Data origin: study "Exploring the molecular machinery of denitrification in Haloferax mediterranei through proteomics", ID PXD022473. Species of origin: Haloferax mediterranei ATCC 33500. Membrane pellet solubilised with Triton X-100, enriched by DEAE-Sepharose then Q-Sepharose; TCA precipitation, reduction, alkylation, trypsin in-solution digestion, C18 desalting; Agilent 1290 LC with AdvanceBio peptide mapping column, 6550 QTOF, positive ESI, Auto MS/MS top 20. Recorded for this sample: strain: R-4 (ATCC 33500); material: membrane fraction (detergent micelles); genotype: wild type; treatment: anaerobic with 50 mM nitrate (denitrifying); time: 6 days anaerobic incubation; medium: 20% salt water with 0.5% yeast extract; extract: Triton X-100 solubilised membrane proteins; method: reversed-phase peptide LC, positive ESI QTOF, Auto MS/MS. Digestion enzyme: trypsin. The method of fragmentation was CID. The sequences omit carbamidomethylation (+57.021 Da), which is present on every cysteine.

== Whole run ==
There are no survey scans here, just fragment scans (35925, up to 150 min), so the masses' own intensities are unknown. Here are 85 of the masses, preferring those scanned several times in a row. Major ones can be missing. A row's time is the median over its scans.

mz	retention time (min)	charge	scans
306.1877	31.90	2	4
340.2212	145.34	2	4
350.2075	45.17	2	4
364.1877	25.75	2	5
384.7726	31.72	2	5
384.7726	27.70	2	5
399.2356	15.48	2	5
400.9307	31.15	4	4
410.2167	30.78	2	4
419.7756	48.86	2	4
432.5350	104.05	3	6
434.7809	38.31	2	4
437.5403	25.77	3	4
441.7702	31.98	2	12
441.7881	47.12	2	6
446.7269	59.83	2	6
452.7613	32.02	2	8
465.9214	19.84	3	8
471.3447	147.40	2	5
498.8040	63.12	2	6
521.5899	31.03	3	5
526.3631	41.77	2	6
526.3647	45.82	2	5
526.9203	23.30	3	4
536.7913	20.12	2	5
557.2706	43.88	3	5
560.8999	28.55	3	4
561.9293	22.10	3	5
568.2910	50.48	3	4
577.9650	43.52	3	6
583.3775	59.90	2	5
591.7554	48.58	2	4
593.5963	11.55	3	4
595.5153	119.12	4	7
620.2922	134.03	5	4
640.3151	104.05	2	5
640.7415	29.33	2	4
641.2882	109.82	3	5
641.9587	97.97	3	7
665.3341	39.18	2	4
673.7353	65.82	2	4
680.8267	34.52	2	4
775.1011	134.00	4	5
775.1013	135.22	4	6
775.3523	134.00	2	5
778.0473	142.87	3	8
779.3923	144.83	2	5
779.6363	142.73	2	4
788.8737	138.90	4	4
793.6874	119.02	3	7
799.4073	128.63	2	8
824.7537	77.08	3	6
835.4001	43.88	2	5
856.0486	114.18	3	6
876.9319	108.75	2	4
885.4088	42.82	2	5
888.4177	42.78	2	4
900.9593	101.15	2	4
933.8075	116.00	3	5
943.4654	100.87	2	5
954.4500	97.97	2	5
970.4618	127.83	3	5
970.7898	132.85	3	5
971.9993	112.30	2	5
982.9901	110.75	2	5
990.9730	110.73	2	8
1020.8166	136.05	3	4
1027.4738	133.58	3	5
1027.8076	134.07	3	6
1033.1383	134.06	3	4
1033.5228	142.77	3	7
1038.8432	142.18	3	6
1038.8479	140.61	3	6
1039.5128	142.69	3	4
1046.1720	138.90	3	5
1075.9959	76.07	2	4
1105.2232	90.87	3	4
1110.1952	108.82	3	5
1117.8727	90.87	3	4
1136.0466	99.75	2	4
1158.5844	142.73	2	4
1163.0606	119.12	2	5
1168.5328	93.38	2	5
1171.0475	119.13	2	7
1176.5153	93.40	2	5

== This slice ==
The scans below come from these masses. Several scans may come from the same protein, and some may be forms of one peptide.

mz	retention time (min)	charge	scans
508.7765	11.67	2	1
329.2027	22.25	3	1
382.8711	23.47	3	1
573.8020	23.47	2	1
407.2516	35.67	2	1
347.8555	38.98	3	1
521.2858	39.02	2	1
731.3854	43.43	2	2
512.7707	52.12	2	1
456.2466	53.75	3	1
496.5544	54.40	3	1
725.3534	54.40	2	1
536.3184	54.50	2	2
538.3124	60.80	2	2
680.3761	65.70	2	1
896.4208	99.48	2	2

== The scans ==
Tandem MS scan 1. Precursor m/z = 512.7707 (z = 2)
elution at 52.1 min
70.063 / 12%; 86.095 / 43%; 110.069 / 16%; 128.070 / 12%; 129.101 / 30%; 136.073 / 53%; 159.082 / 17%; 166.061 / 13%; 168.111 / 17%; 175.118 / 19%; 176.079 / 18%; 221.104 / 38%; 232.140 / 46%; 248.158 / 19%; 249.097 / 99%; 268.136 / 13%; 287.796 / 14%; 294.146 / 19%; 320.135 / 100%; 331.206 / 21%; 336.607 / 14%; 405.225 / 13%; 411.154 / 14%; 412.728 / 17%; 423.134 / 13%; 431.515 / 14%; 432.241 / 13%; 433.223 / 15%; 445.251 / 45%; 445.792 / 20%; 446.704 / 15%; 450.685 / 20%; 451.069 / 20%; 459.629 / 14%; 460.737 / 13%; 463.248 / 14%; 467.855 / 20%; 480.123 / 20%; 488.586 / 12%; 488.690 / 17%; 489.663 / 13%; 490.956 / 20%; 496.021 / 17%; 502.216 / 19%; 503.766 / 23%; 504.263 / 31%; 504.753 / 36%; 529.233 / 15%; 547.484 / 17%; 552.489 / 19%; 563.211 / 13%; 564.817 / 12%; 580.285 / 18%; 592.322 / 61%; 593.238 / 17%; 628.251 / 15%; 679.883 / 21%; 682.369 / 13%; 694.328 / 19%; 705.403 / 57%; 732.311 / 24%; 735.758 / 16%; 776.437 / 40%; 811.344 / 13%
Labelled peaks:
86.095 → imm. L/I
110.069 → imm. H
175.118 → y1
221.104 → a2
232.140 → y2
249.097 → b2
320.135 → b3
331.206 → y3
405.225 → a4
433.223 → b4
445.251 → y4
503.766 → precursor-18(2+)
580.285 → b5
592.322 → y5
694.328 → b6
705.403 → y6
776.437 → y7
First choice: [-17.0265]-QHALFNVGR (99%)
From: Sulfite exporter TauE/SafE family protein (HFX_0940, I3R349)

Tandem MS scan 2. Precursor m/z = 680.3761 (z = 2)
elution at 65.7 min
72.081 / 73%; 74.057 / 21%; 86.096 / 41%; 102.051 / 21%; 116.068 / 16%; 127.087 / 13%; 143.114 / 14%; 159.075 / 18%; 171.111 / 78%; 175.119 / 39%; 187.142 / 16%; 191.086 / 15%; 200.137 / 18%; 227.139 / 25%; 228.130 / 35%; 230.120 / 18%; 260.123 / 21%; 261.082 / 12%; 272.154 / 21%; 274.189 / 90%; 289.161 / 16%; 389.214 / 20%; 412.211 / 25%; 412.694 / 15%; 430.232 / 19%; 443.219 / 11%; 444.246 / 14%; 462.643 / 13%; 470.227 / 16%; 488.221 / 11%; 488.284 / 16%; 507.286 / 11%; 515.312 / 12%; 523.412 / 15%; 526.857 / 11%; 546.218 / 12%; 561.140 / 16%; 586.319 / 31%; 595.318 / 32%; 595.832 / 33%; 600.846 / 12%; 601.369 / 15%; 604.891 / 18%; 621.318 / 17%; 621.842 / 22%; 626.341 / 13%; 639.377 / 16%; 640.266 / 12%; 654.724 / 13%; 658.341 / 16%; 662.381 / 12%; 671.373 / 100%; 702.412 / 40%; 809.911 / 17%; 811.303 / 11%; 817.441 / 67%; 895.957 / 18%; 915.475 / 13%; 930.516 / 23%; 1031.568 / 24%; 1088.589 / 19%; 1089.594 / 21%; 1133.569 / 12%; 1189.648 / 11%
Labelled peaks:
72.081 → imm. V
86.096 → imm. L/I
159.075 → internal TG
171.111 → b2
175.119 → y1
260.123 → internal TGT
274.189 → y2
389.214 → y3
430.232 → b5
488.284 → y4
507.286 → y9-18(2+)
586.319 → y11-18(2+)
595.318 → y11(2+)
601.369 → y5
621.842 → y12-18(2+)
658.341 → b7
671.373 → precursor-18(2+)
702.412 → y6
817.441 → y7
930.516 → y8
1031.568 → y9
1088.589 → y10
1089.594 → y10 iso1
1189.648 → y11
First choice: VATGTLDTIVDVR (99%)
From: uroporphyrinogen-III C-methyltransferase (cobA, I3R0R9)

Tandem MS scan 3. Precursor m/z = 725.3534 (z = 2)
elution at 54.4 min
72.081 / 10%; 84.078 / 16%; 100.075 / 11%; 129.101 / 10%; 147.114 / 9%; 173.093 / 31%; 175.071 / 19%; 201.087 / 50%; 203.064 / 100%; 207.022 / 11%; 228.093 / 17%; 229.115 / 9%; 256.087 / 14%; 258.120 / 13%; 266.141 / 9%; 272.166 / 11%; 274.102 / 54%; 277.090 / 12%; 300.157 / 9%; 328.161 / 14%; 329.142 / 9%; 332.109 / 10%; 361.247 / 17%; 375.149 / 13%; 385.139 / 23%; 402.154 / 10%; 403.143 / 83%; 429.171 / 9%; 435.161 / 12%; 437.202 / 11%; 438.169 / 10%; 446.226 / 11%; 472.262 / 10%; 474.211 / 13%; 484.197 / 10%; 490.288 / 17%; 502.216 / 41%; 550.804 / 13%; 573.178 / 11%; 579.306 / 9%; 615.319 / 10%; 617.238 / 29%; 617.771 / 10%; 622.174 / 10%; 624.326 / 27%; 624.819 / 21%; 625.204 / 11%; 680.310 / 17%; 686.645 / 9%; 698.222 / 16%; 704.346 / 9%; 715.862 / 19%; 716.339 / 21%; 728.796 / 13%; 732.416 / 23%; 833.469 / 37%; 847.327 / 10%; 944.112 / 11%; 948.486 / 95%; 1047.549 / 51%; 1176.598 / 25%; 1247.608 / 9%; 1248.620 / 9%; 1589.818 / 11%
Labelled peaks:
72.081 → imm. V
129.101 → y1-18
147.114 → y1
173.093 → internal AE-28
175.071 → a2
201.087 → internal AE
203.064 → b2
274.102 → b3
300.157 → internal AEV
361.247 → y3
375.149 → a4
385.139 → b4-18
403.143 → b4
484.197 → b5-18
490.288 → y4
502.216 → b5
615.319 → y11-18(2+)
617.238 → b6
624.326 → y11(2+)
716.339 → precursor-18(2+)
732.416 → y6
833.469 → y7
847.327 → b8
948.486 → y8
1047.549 → y9
1176.598 → y10
First choice: SDAEVDTELETLK (99%)
From: Phage-shock protein (pspA, I3R7X6)

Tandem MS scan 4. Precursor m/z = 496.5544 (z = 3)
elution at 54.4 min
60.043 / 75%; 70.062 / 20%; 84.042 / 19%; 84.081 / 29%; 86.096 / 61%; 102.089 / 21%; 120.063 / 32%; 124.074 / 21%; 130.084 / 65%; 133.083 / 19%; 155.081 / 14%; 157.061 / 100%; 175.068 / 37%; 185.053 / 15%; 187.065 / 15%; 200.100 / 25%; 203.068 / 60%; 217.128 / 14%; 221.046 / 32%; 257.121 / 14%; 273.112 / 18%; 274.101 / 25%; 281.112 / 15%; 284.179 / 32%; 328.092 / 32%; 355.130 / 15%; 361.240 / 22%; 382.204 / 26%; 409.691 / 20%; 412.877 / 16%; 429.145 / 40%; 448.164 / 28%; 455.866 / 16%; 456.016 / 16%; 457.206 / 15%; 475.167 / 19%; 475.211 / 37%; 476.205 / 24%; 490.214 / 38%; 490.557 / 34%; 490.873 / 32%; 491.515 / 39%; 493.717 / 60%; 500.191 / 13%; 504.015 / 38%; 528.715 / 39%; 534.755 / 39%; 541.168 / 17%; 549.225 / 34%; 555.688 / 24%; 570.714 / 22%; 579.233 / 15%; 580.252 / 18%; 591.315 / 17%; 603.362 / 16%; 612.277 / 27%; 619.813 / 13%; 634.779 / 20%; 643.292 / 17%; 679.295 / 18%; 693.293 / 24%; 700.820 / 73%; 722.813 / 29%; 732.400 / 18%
Relative to scan 3, the neutral mass is about 37.95 Da heavier. The peaks in common include scan 3's b2, b3, y3 and y6. Shifted by that mass, divided by the ion's charge: scan 3's y11(2+) to 643.292.
Labelled peaks:
60.043 → a1
84.081 → imm. K-17
86.096 → imm. L/I
130.084 → y1-17
175.068 → a2
185.053 → b2-18
203.068 → b2
274.101 → b3
361.240 → y3
490.557 → precursor-18(3+)
490.873 → precursor-17(3+)
493.717 → y8(2+)
603.362 → y5
634.779 → y11-17(2+)
643.292 → y11(2+)
700.820 → y12(2+)
732.400 → y6
First choice: SDAEVDTELETLK with a calcium ion in place of two protons (+37.947 Da) (unlocalised) (90%)
From: Phage-shock protein (pspA, I3R7X6)

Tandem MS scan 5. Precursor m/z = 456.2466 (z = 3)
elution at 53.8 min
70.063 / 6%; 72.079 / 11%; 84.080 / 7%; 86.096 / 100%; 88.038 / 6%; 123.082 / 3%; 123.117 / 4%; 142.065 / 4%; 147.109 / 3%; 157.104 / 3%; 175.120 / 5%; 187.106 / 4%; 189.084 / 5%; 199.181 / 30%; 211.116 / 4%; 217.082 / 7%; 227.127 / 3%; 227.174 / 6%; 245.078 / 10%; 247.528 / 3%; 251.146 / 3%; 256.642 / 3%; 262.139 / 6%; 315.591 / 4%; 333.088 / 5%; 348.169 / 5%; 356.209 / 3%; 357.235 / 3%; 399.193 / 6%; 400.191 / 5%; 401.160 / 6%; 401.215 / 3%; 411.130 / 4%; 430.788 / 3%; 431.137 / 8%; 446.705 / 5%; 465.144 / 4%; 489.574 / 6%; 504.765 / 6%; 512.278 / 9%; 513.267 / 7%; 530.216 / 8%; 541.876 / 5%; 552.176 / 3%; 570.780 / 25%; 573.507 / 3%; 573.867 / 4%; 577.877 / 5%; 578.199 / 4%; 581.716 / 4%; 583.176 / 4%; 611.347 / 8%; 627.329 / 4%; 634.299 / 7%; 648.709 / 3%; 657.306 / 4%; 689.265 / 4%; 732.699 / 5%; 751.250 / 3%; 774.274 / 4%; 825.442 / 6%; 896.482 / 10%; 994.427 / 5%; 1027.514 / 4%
Labelled peaks:
72.079 → imm. V
84.080 → imm. K-17
86.096 → imm. L/I
88.038 → imm. D
199.181 → a2
217.082 → internal DE-28
227.174 → b2
245.078 → internal DE
256.642 → y4(2+)
262.139 → y2
399.193 → y3
431.137 → internal DEAD
512.278 → y4
513.267 → y9(2+)
570.780 → y10(2+)
611.347 → y5
627.329 → y11(2+)
657.306 → b6
825.442 → y7
896.482 → y8
First choice: LIDEADVVLHDK (99%)
From: uroporphyrinogen-III C-methyltransferase (cobA, I3R0R9)

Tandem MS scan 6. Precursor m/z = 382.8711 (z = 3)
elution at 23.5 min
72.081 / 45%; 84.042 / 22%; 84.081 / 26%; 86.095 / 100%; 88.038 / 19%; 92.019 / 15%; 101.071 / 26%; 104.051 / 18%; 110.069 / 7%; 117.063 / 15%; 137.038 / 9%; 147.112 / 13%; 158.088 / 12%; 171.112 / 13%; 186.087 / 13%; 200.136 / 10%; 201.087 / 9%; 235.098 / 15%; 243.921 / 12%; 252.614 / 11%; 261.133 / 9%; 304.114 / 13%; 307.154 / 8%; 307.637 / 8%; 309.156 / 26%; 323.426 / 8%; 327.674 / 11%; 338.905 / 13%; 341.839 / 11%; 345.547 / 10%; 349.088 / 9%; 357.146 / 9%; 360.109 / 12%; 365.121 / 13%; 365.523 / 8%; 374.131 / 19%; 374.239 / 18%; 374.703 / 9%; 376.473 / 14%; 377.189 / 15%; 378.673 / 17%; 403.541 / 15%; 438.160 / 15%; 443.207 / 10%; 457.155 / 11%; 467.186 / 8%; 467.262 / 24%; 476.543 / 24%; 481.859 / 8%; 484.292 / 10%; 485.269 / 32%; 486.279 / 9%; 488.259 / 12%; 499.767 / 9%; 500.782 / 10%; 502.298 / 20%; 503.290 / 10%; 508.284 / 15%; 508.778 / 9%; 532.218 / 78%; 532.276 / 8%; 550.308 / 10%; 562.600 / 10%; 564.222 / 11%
Labelled peaks:
72.081 → imm. V
84.081 → imm. K-17
86.095 → imm. L/I
88.038 → imm. D
101.071 → imm. Q
104.051 → imm. M
147.112 → y1
374.239 → y3
377.189 → precursor-17(3+)
378.673 → b6-17(2+)
485.269 → y4-17
499.767 → y8-17(2+)
502.298 → y4
508.284 → y8(2+)
532.218 → b4
First choice: MRDELQQVK (98%)
From: Phage-shock protein (pspA, I3R7X6)

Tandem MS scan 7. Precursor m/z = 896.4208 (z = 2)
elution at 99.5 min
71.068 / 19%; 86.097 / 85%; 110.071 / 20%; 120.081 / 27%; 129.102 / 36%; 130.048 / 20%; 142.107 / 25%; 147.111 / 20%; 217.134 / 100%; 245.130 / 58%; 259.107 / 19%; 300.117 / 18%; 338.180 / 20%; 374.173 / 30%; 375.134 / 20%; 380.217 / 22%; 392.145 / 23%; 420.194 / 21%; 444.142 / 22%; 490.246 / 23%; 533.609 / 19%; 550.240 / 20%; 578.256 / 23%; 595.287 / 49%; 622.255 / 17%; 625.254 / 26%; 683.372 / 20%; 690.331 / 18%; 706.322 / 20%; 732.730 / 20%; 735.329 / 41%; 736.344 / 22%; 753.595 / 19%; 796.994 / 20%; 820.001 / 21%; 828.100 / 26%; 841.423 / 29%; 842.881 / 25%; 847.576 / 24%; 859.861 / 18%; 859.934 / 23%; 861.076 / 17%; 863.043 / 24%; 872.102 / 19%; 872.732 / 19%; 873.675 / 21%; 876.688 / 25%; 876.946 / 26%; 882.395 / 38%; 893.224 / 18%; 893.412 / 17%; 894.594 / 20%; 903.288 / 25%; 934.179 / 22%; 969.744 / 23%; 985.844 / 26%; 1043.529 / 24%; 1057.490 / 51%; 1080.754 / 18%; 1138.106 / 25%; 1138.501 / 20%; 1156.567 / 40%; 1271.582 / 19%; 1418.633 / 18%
Labelled peaks:
86.097 → imm. L/I
120.081 → imm. F
217.134 → a2
245.130 → b2
338.180 → y2
374.173 → b3
392.145 → internal EFD
578.256 → y4-17
595.287 → y4
735.329 → b6
841.423 → y6
1057.490 → y8
1156.567 → y9
1271.582 → y10
1418.633 → y11
First choice: MLEFDVSEFVEQYR (99%)
From: Uncharacterized protein (HFX_2366, I3R742)

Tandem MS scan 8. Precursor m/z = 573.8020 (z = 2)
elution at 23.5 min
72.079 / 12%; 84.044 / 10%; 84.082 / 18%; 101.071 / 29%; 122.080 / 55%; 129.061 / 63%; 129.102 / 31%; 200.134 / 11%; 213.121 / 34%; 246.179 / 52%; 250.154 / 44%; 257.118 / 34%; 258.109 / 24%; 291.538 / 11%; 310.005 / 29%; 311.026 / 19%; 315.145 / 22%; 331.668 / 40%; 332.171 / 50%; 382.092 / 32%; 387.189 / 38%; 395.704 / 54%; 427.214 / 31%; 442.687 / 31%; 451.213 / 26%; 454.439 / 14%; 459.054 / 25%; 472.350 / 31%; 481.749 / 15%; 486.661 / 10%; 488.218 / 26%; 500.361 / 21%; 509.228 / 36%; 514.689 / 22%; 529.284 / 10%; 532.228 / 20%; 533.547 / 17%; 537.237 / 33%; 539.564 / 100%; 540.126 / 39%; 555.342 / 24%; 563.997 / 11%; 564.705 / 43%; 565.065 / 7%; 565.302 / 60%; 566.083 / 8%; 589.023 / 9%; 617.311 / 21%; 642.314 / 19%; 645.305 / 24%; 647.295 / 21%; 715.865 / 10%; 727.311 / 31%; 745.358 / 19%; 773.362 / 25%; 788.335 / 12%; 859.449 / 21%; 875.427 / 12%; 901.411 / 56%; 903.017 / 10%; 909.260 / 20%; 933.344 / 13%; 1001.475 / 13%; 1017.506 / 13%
Labelled peaks:
72.079 → imm. V
84.044 → imm. E-18
101.071 → imm. Q
129.102 → y1-18
246.179 → y2
387.189 → b6(2+)
451.213 → b7(2+)
532.228 → b4
617.311 → a5
645.305 → b5
773.362 → b6
859.449 → y7
901.411 → b7
First choice: MRDELQQVK (95%)
From: Phage-shock protein (pspA, I3R7X6)

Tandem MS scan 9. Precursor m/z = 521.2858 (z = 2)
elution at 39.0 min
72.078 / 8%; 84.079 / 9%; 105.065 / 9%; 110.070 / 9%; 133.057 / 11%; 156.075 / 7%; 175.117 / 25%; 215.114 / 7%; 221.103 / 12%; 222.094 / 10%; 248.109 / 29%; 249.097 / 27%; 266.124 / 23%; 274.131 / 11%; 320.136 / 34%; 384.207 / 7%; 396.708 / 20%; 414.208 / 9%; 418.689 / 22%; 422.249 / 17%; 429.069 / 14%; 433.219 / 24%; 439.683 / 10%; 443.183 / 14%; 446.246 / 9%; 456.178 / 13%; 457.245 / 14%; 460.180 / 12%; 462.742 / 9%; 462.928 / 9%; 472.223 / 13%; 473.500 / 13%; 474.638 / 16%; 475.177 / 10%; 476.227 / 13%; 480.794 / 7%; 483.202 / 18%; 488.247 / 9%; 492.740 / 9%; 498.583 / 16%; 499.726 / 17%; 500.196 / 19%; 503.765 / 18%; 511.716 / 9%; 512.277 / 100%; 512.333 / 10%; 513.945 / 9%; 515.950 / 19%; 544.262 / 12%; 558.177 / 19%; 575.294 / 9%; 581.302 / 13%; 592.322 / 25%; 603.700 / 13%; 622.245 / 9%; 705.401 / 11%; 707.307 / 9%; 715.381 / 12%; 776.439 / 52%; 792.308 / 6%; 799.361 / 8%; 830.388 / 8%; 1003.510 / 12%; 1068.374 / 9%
Against scan 1, this peptide measures about 17.03 Da heavier. The peaks in common include that scan's y1, y5, y6 and y7. Moved by the same mass: that scan's b2 to 266.124.
Labelled peaks:
72.078 → imm. V
110.070 → imm. H
175.117 → y1
215.114 → y2-17
249.097 → b2-17
266.124 → b2
320.136 → b3-17
396.708 → b7-18(2+)
433.219 → b4-17
457.245 → y8(2+)
512.277 → precursor-18(2+)
575.294 → y5-17
592.322 → y5
705.401 → y6
776.439 → y7
First choice: QHALFNVGR (99%)
From: Sulfite exporter TauE/SafE family protein (HFX_0940, I3R349)

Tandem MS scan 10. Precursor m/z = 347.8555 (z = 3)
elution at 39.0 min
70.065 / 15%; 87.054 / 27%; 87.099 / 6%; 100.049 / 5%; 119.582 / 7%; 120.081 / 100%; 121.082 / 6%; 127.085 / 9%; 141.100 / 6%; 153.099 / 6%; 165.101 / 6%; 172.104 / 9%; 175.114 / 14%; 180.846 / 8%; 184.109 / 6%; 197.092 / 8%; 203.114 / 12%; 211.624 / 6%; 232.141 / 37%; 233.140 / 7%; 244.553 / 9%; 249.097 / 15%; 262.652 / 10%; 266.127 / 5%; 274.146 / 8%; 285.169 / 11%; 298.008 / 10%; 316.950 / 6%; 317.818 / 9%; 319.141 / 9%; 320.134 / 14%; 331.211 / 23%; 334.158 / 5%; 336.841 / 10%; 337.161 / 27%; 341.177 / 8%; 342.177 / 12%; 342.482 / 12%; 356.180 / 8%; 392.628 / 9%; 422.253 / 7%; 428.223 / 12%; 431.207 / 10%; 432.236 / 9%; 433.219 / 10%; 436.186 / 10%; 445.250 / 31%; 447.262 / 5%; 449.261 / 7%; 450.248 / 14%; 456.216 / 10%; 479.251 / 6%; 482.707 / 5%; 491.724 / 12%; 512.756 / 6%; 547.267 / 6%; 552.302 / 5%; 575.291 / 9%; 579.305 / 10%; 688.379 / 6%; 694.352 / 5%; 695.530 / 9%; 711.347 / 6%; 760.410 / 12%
Compared with scan 1, the neutral mass is about 17.02 Da heavier. Shared peaks include that scan's y2, y3 and y4. Moved by the same mass: that scan's b3 to 337.161, b4 to 450.248, b6 to 711.347.
Labelled peaks:
87.054 → imm. N
120.081 → imm. F
232.141 → y2
249.097 → b2-17
266.127 → b2
320.134 → b3-17
331.211 → y3
337.161 → b3
342.177 → precursor-17(3+)
356.180 → b6(2+)
422.253 → a4
428.223 → y4-17
432.236 → b4-18
433.219 → b4-17
445.250 → y4
450.248 → b4
575.291 → y5-17
579.305 → b5-18
688.379 → y6-17
711.347 → b6
First choice: QHALFNVGR (90%)
From: Sulfite exporter TauE/SafE family protein (HFX_0940, I3R349)

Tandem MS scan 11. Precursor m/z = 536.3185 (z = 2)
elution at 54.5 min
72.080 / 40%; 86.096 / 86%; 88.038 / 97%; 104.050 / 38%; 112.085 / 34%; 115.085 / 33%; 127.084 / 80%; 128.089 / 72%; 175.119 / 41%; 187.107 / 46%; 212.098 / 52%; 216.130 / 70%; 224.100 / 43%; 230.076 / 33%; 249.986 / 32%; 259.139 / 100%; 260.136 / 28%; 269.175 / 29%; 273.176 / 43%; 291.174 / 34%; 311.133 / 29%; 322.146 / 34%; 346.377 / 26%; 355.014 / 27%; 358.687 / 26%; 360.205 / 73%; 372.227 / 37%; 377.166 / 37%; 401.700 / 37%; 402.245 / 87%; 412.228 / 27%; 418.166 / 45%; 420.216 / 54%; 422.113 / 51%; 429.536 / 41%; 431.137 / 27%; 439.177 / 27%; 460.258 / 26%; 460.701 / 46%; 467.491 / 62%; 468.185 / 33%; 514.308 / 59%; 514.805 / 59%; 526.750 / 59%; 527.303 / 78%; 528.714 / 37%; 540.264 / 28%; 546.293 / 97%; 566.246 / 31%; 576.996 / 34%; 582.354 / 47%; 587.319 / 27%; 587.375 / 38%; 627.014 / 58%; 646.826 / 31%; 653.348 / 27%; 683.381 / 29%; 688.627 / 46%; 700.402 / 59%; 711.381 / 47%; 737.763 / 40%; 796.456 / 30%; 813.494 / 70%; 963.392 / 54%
Labelled peaks:
86.096 → imm. L/I
112.085 → imm. R-17
175.119 → y1
259.139 → b2
372.227 → b3
402.245 → y3
527.303 → precursor-18(2+)
683.381 → y6-17
700.402 → y6
796.456 → y7-17
813.494 → y7
First choice: SK[+43.0058]INALLNR (75%); else [+43.0058]-SKINALLNR (15%)
From: Phage-shock protein (pspA, I3R7X6)

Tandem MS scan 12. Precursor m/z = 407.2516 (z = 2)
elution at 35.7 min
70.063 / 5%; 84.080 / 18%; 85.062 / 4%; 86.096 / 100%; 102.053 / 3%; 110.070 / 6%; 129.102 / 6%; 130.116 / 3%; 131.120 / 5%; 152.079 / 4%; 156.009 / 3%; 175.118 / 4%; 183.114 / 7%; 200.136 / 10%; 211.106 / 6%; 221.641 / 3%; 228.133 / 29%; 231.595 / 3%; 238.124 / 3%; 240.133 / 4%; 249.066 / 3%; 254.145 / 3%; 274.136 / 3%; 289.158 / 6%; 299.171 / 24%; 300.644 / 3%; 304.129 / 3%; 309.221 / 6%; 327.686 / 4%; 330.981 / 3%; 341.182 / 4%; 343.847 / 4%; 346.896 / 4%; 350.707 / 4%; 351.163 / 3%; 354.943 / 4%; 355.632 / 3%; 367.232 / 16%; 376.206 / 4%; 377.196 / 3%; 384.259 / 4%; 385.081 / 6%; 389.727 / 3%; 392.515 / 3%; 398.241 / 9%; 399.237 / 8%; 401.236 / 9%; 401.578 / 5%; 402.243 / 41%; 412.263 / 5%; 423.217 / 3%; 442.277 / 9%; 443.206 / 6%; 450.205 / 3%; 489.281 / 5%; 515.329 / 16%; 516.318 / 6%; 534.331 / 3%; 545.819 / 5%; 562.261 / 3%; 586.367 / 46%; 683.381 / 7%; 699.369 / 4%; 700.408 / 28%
Labelled peaks:
86.096 → imm. L/I
175.118 → y1
200.136 → a2
211.106 → b2-17
228.133 → b2
289.158 → y2
299.171 → b3
350.707 → y6(2+)
398.241 → precursor-18(2+)
402.243 → y3
515.329 → y4
586.367 → y5
683.381 → y6-17
700.408 → y6
First choice: INALLNR (99%)
From: Phage-shock protein (pspA, I3R7X6)

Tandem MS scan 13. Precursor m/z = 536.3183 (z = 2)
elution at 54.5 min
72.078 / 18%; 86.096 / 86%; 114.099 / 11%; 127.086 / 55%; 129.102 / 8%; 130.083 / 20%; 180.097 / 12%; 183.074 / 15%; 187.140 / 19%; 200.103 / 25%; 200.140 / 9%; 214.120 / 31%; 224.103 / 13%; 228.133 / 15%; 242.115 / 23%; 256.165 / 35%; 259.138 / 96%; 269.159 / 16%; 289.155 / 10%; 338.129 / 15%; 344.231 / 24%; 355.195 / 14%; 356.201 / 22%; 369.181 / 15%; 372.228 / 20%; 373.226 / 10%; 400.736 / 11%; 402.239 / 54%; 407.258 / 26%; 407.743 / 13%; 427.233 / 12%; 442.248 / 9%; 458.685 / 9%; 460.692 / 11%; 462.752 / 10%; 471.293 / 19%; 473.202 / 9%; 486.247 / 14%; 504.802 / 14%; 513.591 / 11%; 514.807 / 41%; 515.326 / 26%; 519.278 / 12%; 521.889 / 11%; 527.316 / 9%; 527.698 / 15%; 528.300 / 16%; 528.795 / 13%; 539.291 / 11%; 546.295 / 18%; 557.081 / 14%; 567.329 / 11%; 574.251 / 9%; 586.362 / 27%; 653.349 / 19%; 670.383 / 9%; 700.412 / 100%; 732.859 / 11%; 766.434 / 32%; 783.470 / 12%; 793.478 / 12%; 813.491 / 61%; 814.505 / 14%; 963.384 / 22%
Relative to scan 12, the neutral mass is about 258.13 Da heavier. The peaks in common include scan 12's y2, y3, y4, y5 and y6.
Labelled peaks:
86.096 → imm. L/I
228.133 → internal IN
242.115 → b2-17
259.138 → b2
289.155 → y2
344.231 → a3
355.195 → b3-17
372.228 → b3
402.239 → y3
407.258 → y7(2+)
471.293 → y8(2+)
515.326 → y4
527.316 → precursor-18(2+)
539.291 → b5-18
586.362 → y5
653.349 → b6-17
670.383 → b6
700.412 → y6
766.434 → b7-17
783.470 → b7
813.491 → y7
First choice: [+43.0058]-SKINALLNR (65%); else SK[+43.0058]INALLNR (20%)
From: Phage-shock protein (pspA, I3R7X6)

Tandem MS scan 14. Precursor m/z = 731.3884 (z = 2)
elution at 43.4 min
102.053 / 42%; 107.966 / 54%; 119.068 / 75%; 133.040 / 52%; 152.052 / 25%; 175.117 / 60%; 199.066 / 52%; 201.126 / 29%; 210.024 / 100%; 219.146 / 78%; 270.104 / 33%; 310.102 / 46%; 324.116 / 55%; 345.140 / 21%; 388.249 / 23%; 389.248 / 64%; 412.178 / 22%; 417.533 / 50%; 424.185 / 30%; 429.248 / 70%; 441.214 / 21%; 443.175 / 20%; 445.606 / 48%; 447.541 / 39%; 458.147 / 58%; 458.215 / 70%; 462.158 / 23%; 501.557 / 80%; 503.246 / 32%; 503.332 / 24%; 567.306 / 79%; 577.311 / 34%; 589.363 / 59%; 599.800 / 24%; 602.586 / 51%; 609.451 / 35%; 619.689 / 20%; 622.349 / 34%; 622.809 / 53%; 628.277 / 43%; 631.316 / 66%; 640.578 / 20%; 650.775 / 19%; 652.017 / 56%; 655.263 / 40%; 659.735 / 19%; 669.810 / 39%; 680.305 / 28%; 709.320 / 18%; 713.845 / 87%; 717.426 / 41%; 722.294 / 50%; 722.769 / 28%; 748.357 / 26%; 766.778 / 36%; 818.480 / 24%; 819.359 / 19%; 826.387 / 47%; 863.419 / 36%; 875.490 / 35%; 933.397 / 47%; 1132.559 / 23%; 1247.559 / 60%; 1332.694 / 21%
Labelled peaks:
175.117 → y1
201.126 → b2
389.248 → y3
429.248 → y8-18(2+)
458.215 → b4
589.363 → y5
622.809 → y11-17(2+)
631.316 → y11(2+)
717.426 → y6
818.480 → y7
875.490 → y8
First choice: LSEQEGTQSLTLR (90%)
From: Sulfite exporter TauE/SafE family protein (HFX_0940, I3R349)

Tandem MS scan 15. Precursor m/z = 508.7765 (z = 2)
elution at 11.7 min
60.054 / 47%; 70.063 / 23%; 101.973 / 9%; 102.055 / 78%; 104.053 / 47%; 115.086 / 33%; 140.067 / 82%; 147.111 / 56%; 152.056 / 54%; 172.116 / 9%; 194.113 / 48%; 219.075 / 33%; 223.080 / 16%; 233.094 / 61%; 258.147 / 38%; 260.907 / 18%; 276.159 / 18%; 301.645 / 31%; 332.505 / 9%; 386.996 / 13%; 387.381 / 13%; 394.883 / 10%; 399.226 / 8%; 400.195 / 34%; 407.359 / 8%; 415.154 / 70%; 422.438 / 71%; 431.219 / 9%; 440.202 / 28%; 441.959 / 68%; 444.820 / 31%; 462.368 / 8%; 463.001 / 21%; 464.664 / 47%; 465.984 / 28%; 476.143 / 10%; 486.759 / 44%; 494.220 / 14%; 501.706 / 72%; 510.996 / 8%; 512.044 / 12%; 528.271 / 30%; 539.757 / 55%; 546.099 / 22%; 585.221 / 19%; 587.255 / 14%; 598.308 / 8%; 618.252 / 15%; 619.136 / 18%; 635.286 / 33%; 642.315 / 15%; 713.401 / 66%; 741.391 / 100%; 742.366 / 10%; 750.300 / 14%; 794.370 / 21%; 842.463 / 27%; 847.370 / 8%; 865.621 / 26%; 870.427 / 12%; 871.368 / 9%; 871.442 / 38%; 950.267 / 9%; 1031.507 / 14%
Labelled peaks:
102.055 → imm. E
147.111 → y1
258.147 → y2-18
276.159 → y2
399.226 → b3
528.271 → b4
642.315 → b5
741.391 → b6
870.427 → b7
First choice: RLEENVEK (90%)
From: Phage-shock protein (pspA, I3R7X6)

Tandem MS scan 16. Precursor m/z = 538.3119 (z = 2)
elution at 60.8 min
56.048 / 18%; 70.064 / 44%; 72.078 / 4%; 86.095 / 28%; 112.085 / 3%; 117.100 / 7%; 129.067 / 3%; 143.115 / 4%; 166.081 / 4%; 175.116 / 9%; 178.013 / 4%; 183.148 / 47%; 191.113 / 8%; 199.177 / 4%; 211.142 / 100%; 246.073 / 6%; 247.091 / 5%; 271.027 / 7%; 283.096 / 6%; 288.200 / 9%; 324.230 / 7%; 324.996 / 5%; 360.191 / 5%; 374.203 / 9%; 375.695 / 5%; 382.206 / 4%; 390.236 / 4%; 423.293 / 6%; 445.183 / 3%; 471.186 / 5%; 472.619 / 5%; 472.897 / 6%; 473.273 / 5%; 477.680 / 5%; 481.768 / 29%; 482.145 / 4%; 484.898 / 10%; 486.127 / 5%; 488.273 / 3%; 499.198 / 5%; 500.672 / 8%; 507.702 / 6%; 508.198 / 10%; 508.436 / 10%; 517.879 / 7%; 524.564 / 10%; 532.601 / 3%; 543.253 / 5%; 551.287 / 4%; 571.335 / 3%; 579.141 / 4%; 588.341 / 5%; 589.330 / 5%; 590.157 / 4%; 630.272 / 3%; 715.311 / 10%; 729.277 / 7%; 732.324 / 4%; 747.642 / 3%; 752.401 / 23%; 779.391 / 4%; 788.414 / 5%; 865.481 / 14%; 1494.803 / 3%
Labelled peaks:
70.064 → imm. P
86.095 → imm. L/I
175.116 → y1
183.148 → a2
211.142 → b2
288.200 → y2
324.230 → b3
481.768 → y8(2+)
588.341 → b5
589.330 → y5
752.401 → y6
788.414 → b7
865.481 → y7
First choice: LPLYTAELR (99%)
From: uroporphyrinogen-III C-methyltransferase (cobA, I3R0R9)

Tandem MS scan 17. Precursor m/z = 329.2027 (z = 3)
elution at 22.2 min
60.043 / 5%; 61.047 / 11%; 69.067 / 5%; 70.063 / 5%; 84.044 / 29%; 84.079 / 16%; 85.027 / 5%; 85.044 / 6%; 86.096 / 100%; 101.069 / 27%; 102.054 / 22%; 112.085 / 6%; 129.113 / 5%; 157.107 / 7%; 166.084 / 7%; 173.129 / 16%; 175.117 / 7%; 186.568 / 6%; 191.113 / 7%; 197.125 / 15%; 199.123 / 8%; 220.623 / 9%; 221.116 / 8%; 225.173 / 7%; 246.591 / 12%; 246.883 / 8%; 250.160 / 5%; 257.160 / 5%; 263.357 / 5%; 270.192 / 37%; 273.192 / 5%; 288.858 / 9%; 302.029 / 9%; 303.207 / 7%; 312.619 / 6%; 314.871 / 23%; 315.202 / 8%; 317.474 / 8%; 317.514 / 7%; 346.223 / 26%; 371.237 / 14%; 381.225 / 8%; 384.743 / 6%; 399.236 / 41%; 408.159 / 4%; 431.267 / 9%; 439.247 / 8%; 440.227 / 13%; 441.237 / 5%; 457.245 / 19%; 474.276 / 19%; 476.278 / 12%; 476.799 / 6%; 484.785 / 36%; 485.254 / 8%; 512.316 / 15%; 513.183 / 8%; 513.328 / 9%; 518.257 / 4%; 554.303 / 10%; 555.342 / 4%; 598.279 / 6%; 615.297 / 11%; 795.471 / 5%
Labelled peaks:
84.044 → imm. E-18
86.096 → imm. L/I
101.069 → imm. Q
102.054 → imm. E
112.085 → imm. R-17
129.113 → a1
157.107 → y1-18
175.117 → y1
191.113 → b3-18(2+)
270.192 → b2
346.223 → y2
371.237 → a3
381.225 → b3-18
399.236 → b3
457.245 → y3-17
474.276 → y3
512.316 → b4
First choice: RLEIQK[+43.0058]R (90%)
From: Phage-shock protein (pspA, I3R7X6)

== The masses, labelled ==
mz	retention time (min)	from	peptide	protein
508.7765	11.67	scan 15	RLEENVEK	pspA
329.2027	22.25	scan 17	RLEIQK[+43.0058]R	pspA
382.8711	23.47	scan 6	MRDELQQVK	pspA
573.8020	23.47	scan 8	MRDELQQVK	pspA
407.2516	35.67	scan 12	INALLNR	pspA
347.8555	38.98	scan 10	QHALFNVGR	Sulfite exporter TauE/SafE family protein (I3R349)
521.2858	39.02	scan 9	QHALFNVGR	Sulfite exporter TauE/SafE family protein (I3R349)
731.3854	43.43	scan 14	LSEQEGTQSLTLR	Sulfite exporter TauE/SafE family protein (I3R349)
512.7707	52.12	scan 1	[-17.0265]-QHALFNVGR	Sulfite exporter TauE/SafE family protein (I3R349)
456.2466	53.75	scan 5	LIDEADVVLHDK	cobA
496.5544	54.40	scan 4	SDAEVDTELETLK and a calcium ion in place of two protons (+37.947 Da), position not fixed by the fragments	pspA
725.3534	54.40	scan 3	SDAEVDTELETLK	pspA
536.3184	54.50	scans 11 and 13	SK[+43.0058]INALLNR (site uncertain)	pspA
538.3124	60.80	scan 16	LPLYTAELR	cobA
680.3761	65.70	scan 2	VATGTLDTIVDVR	cobA
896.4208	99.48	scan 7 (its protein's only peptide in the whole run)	MLEFDVSEFVEQYR	Uncharacterized protein (I3R742) (rests on one peptide)

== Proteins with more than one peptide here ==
- Scans 1, 9, 10 and 14: 2 peptides of Sulfite exporter TauE/SafE family protein (HFX_0940, I3R349). These scans cover residues 46-58 and 62-70 of its 264 residues.
- Scans 2, 5 and 16: 3 peptides of uroporphyrinogen-III C-methyltransferase (cobA, I3R0R9). These scans cover residues 42-53, 193-201 and 224-236 of its 285 residues.
- Scans 3, 4, 6, 8, 11, 12, 13, 15 and 17: 6 peptides of Phage-shock protein (pspA, I3R7X6). These scans cover residues 13-21, 36-44, 56-70 and 215-227 of its 281 residues.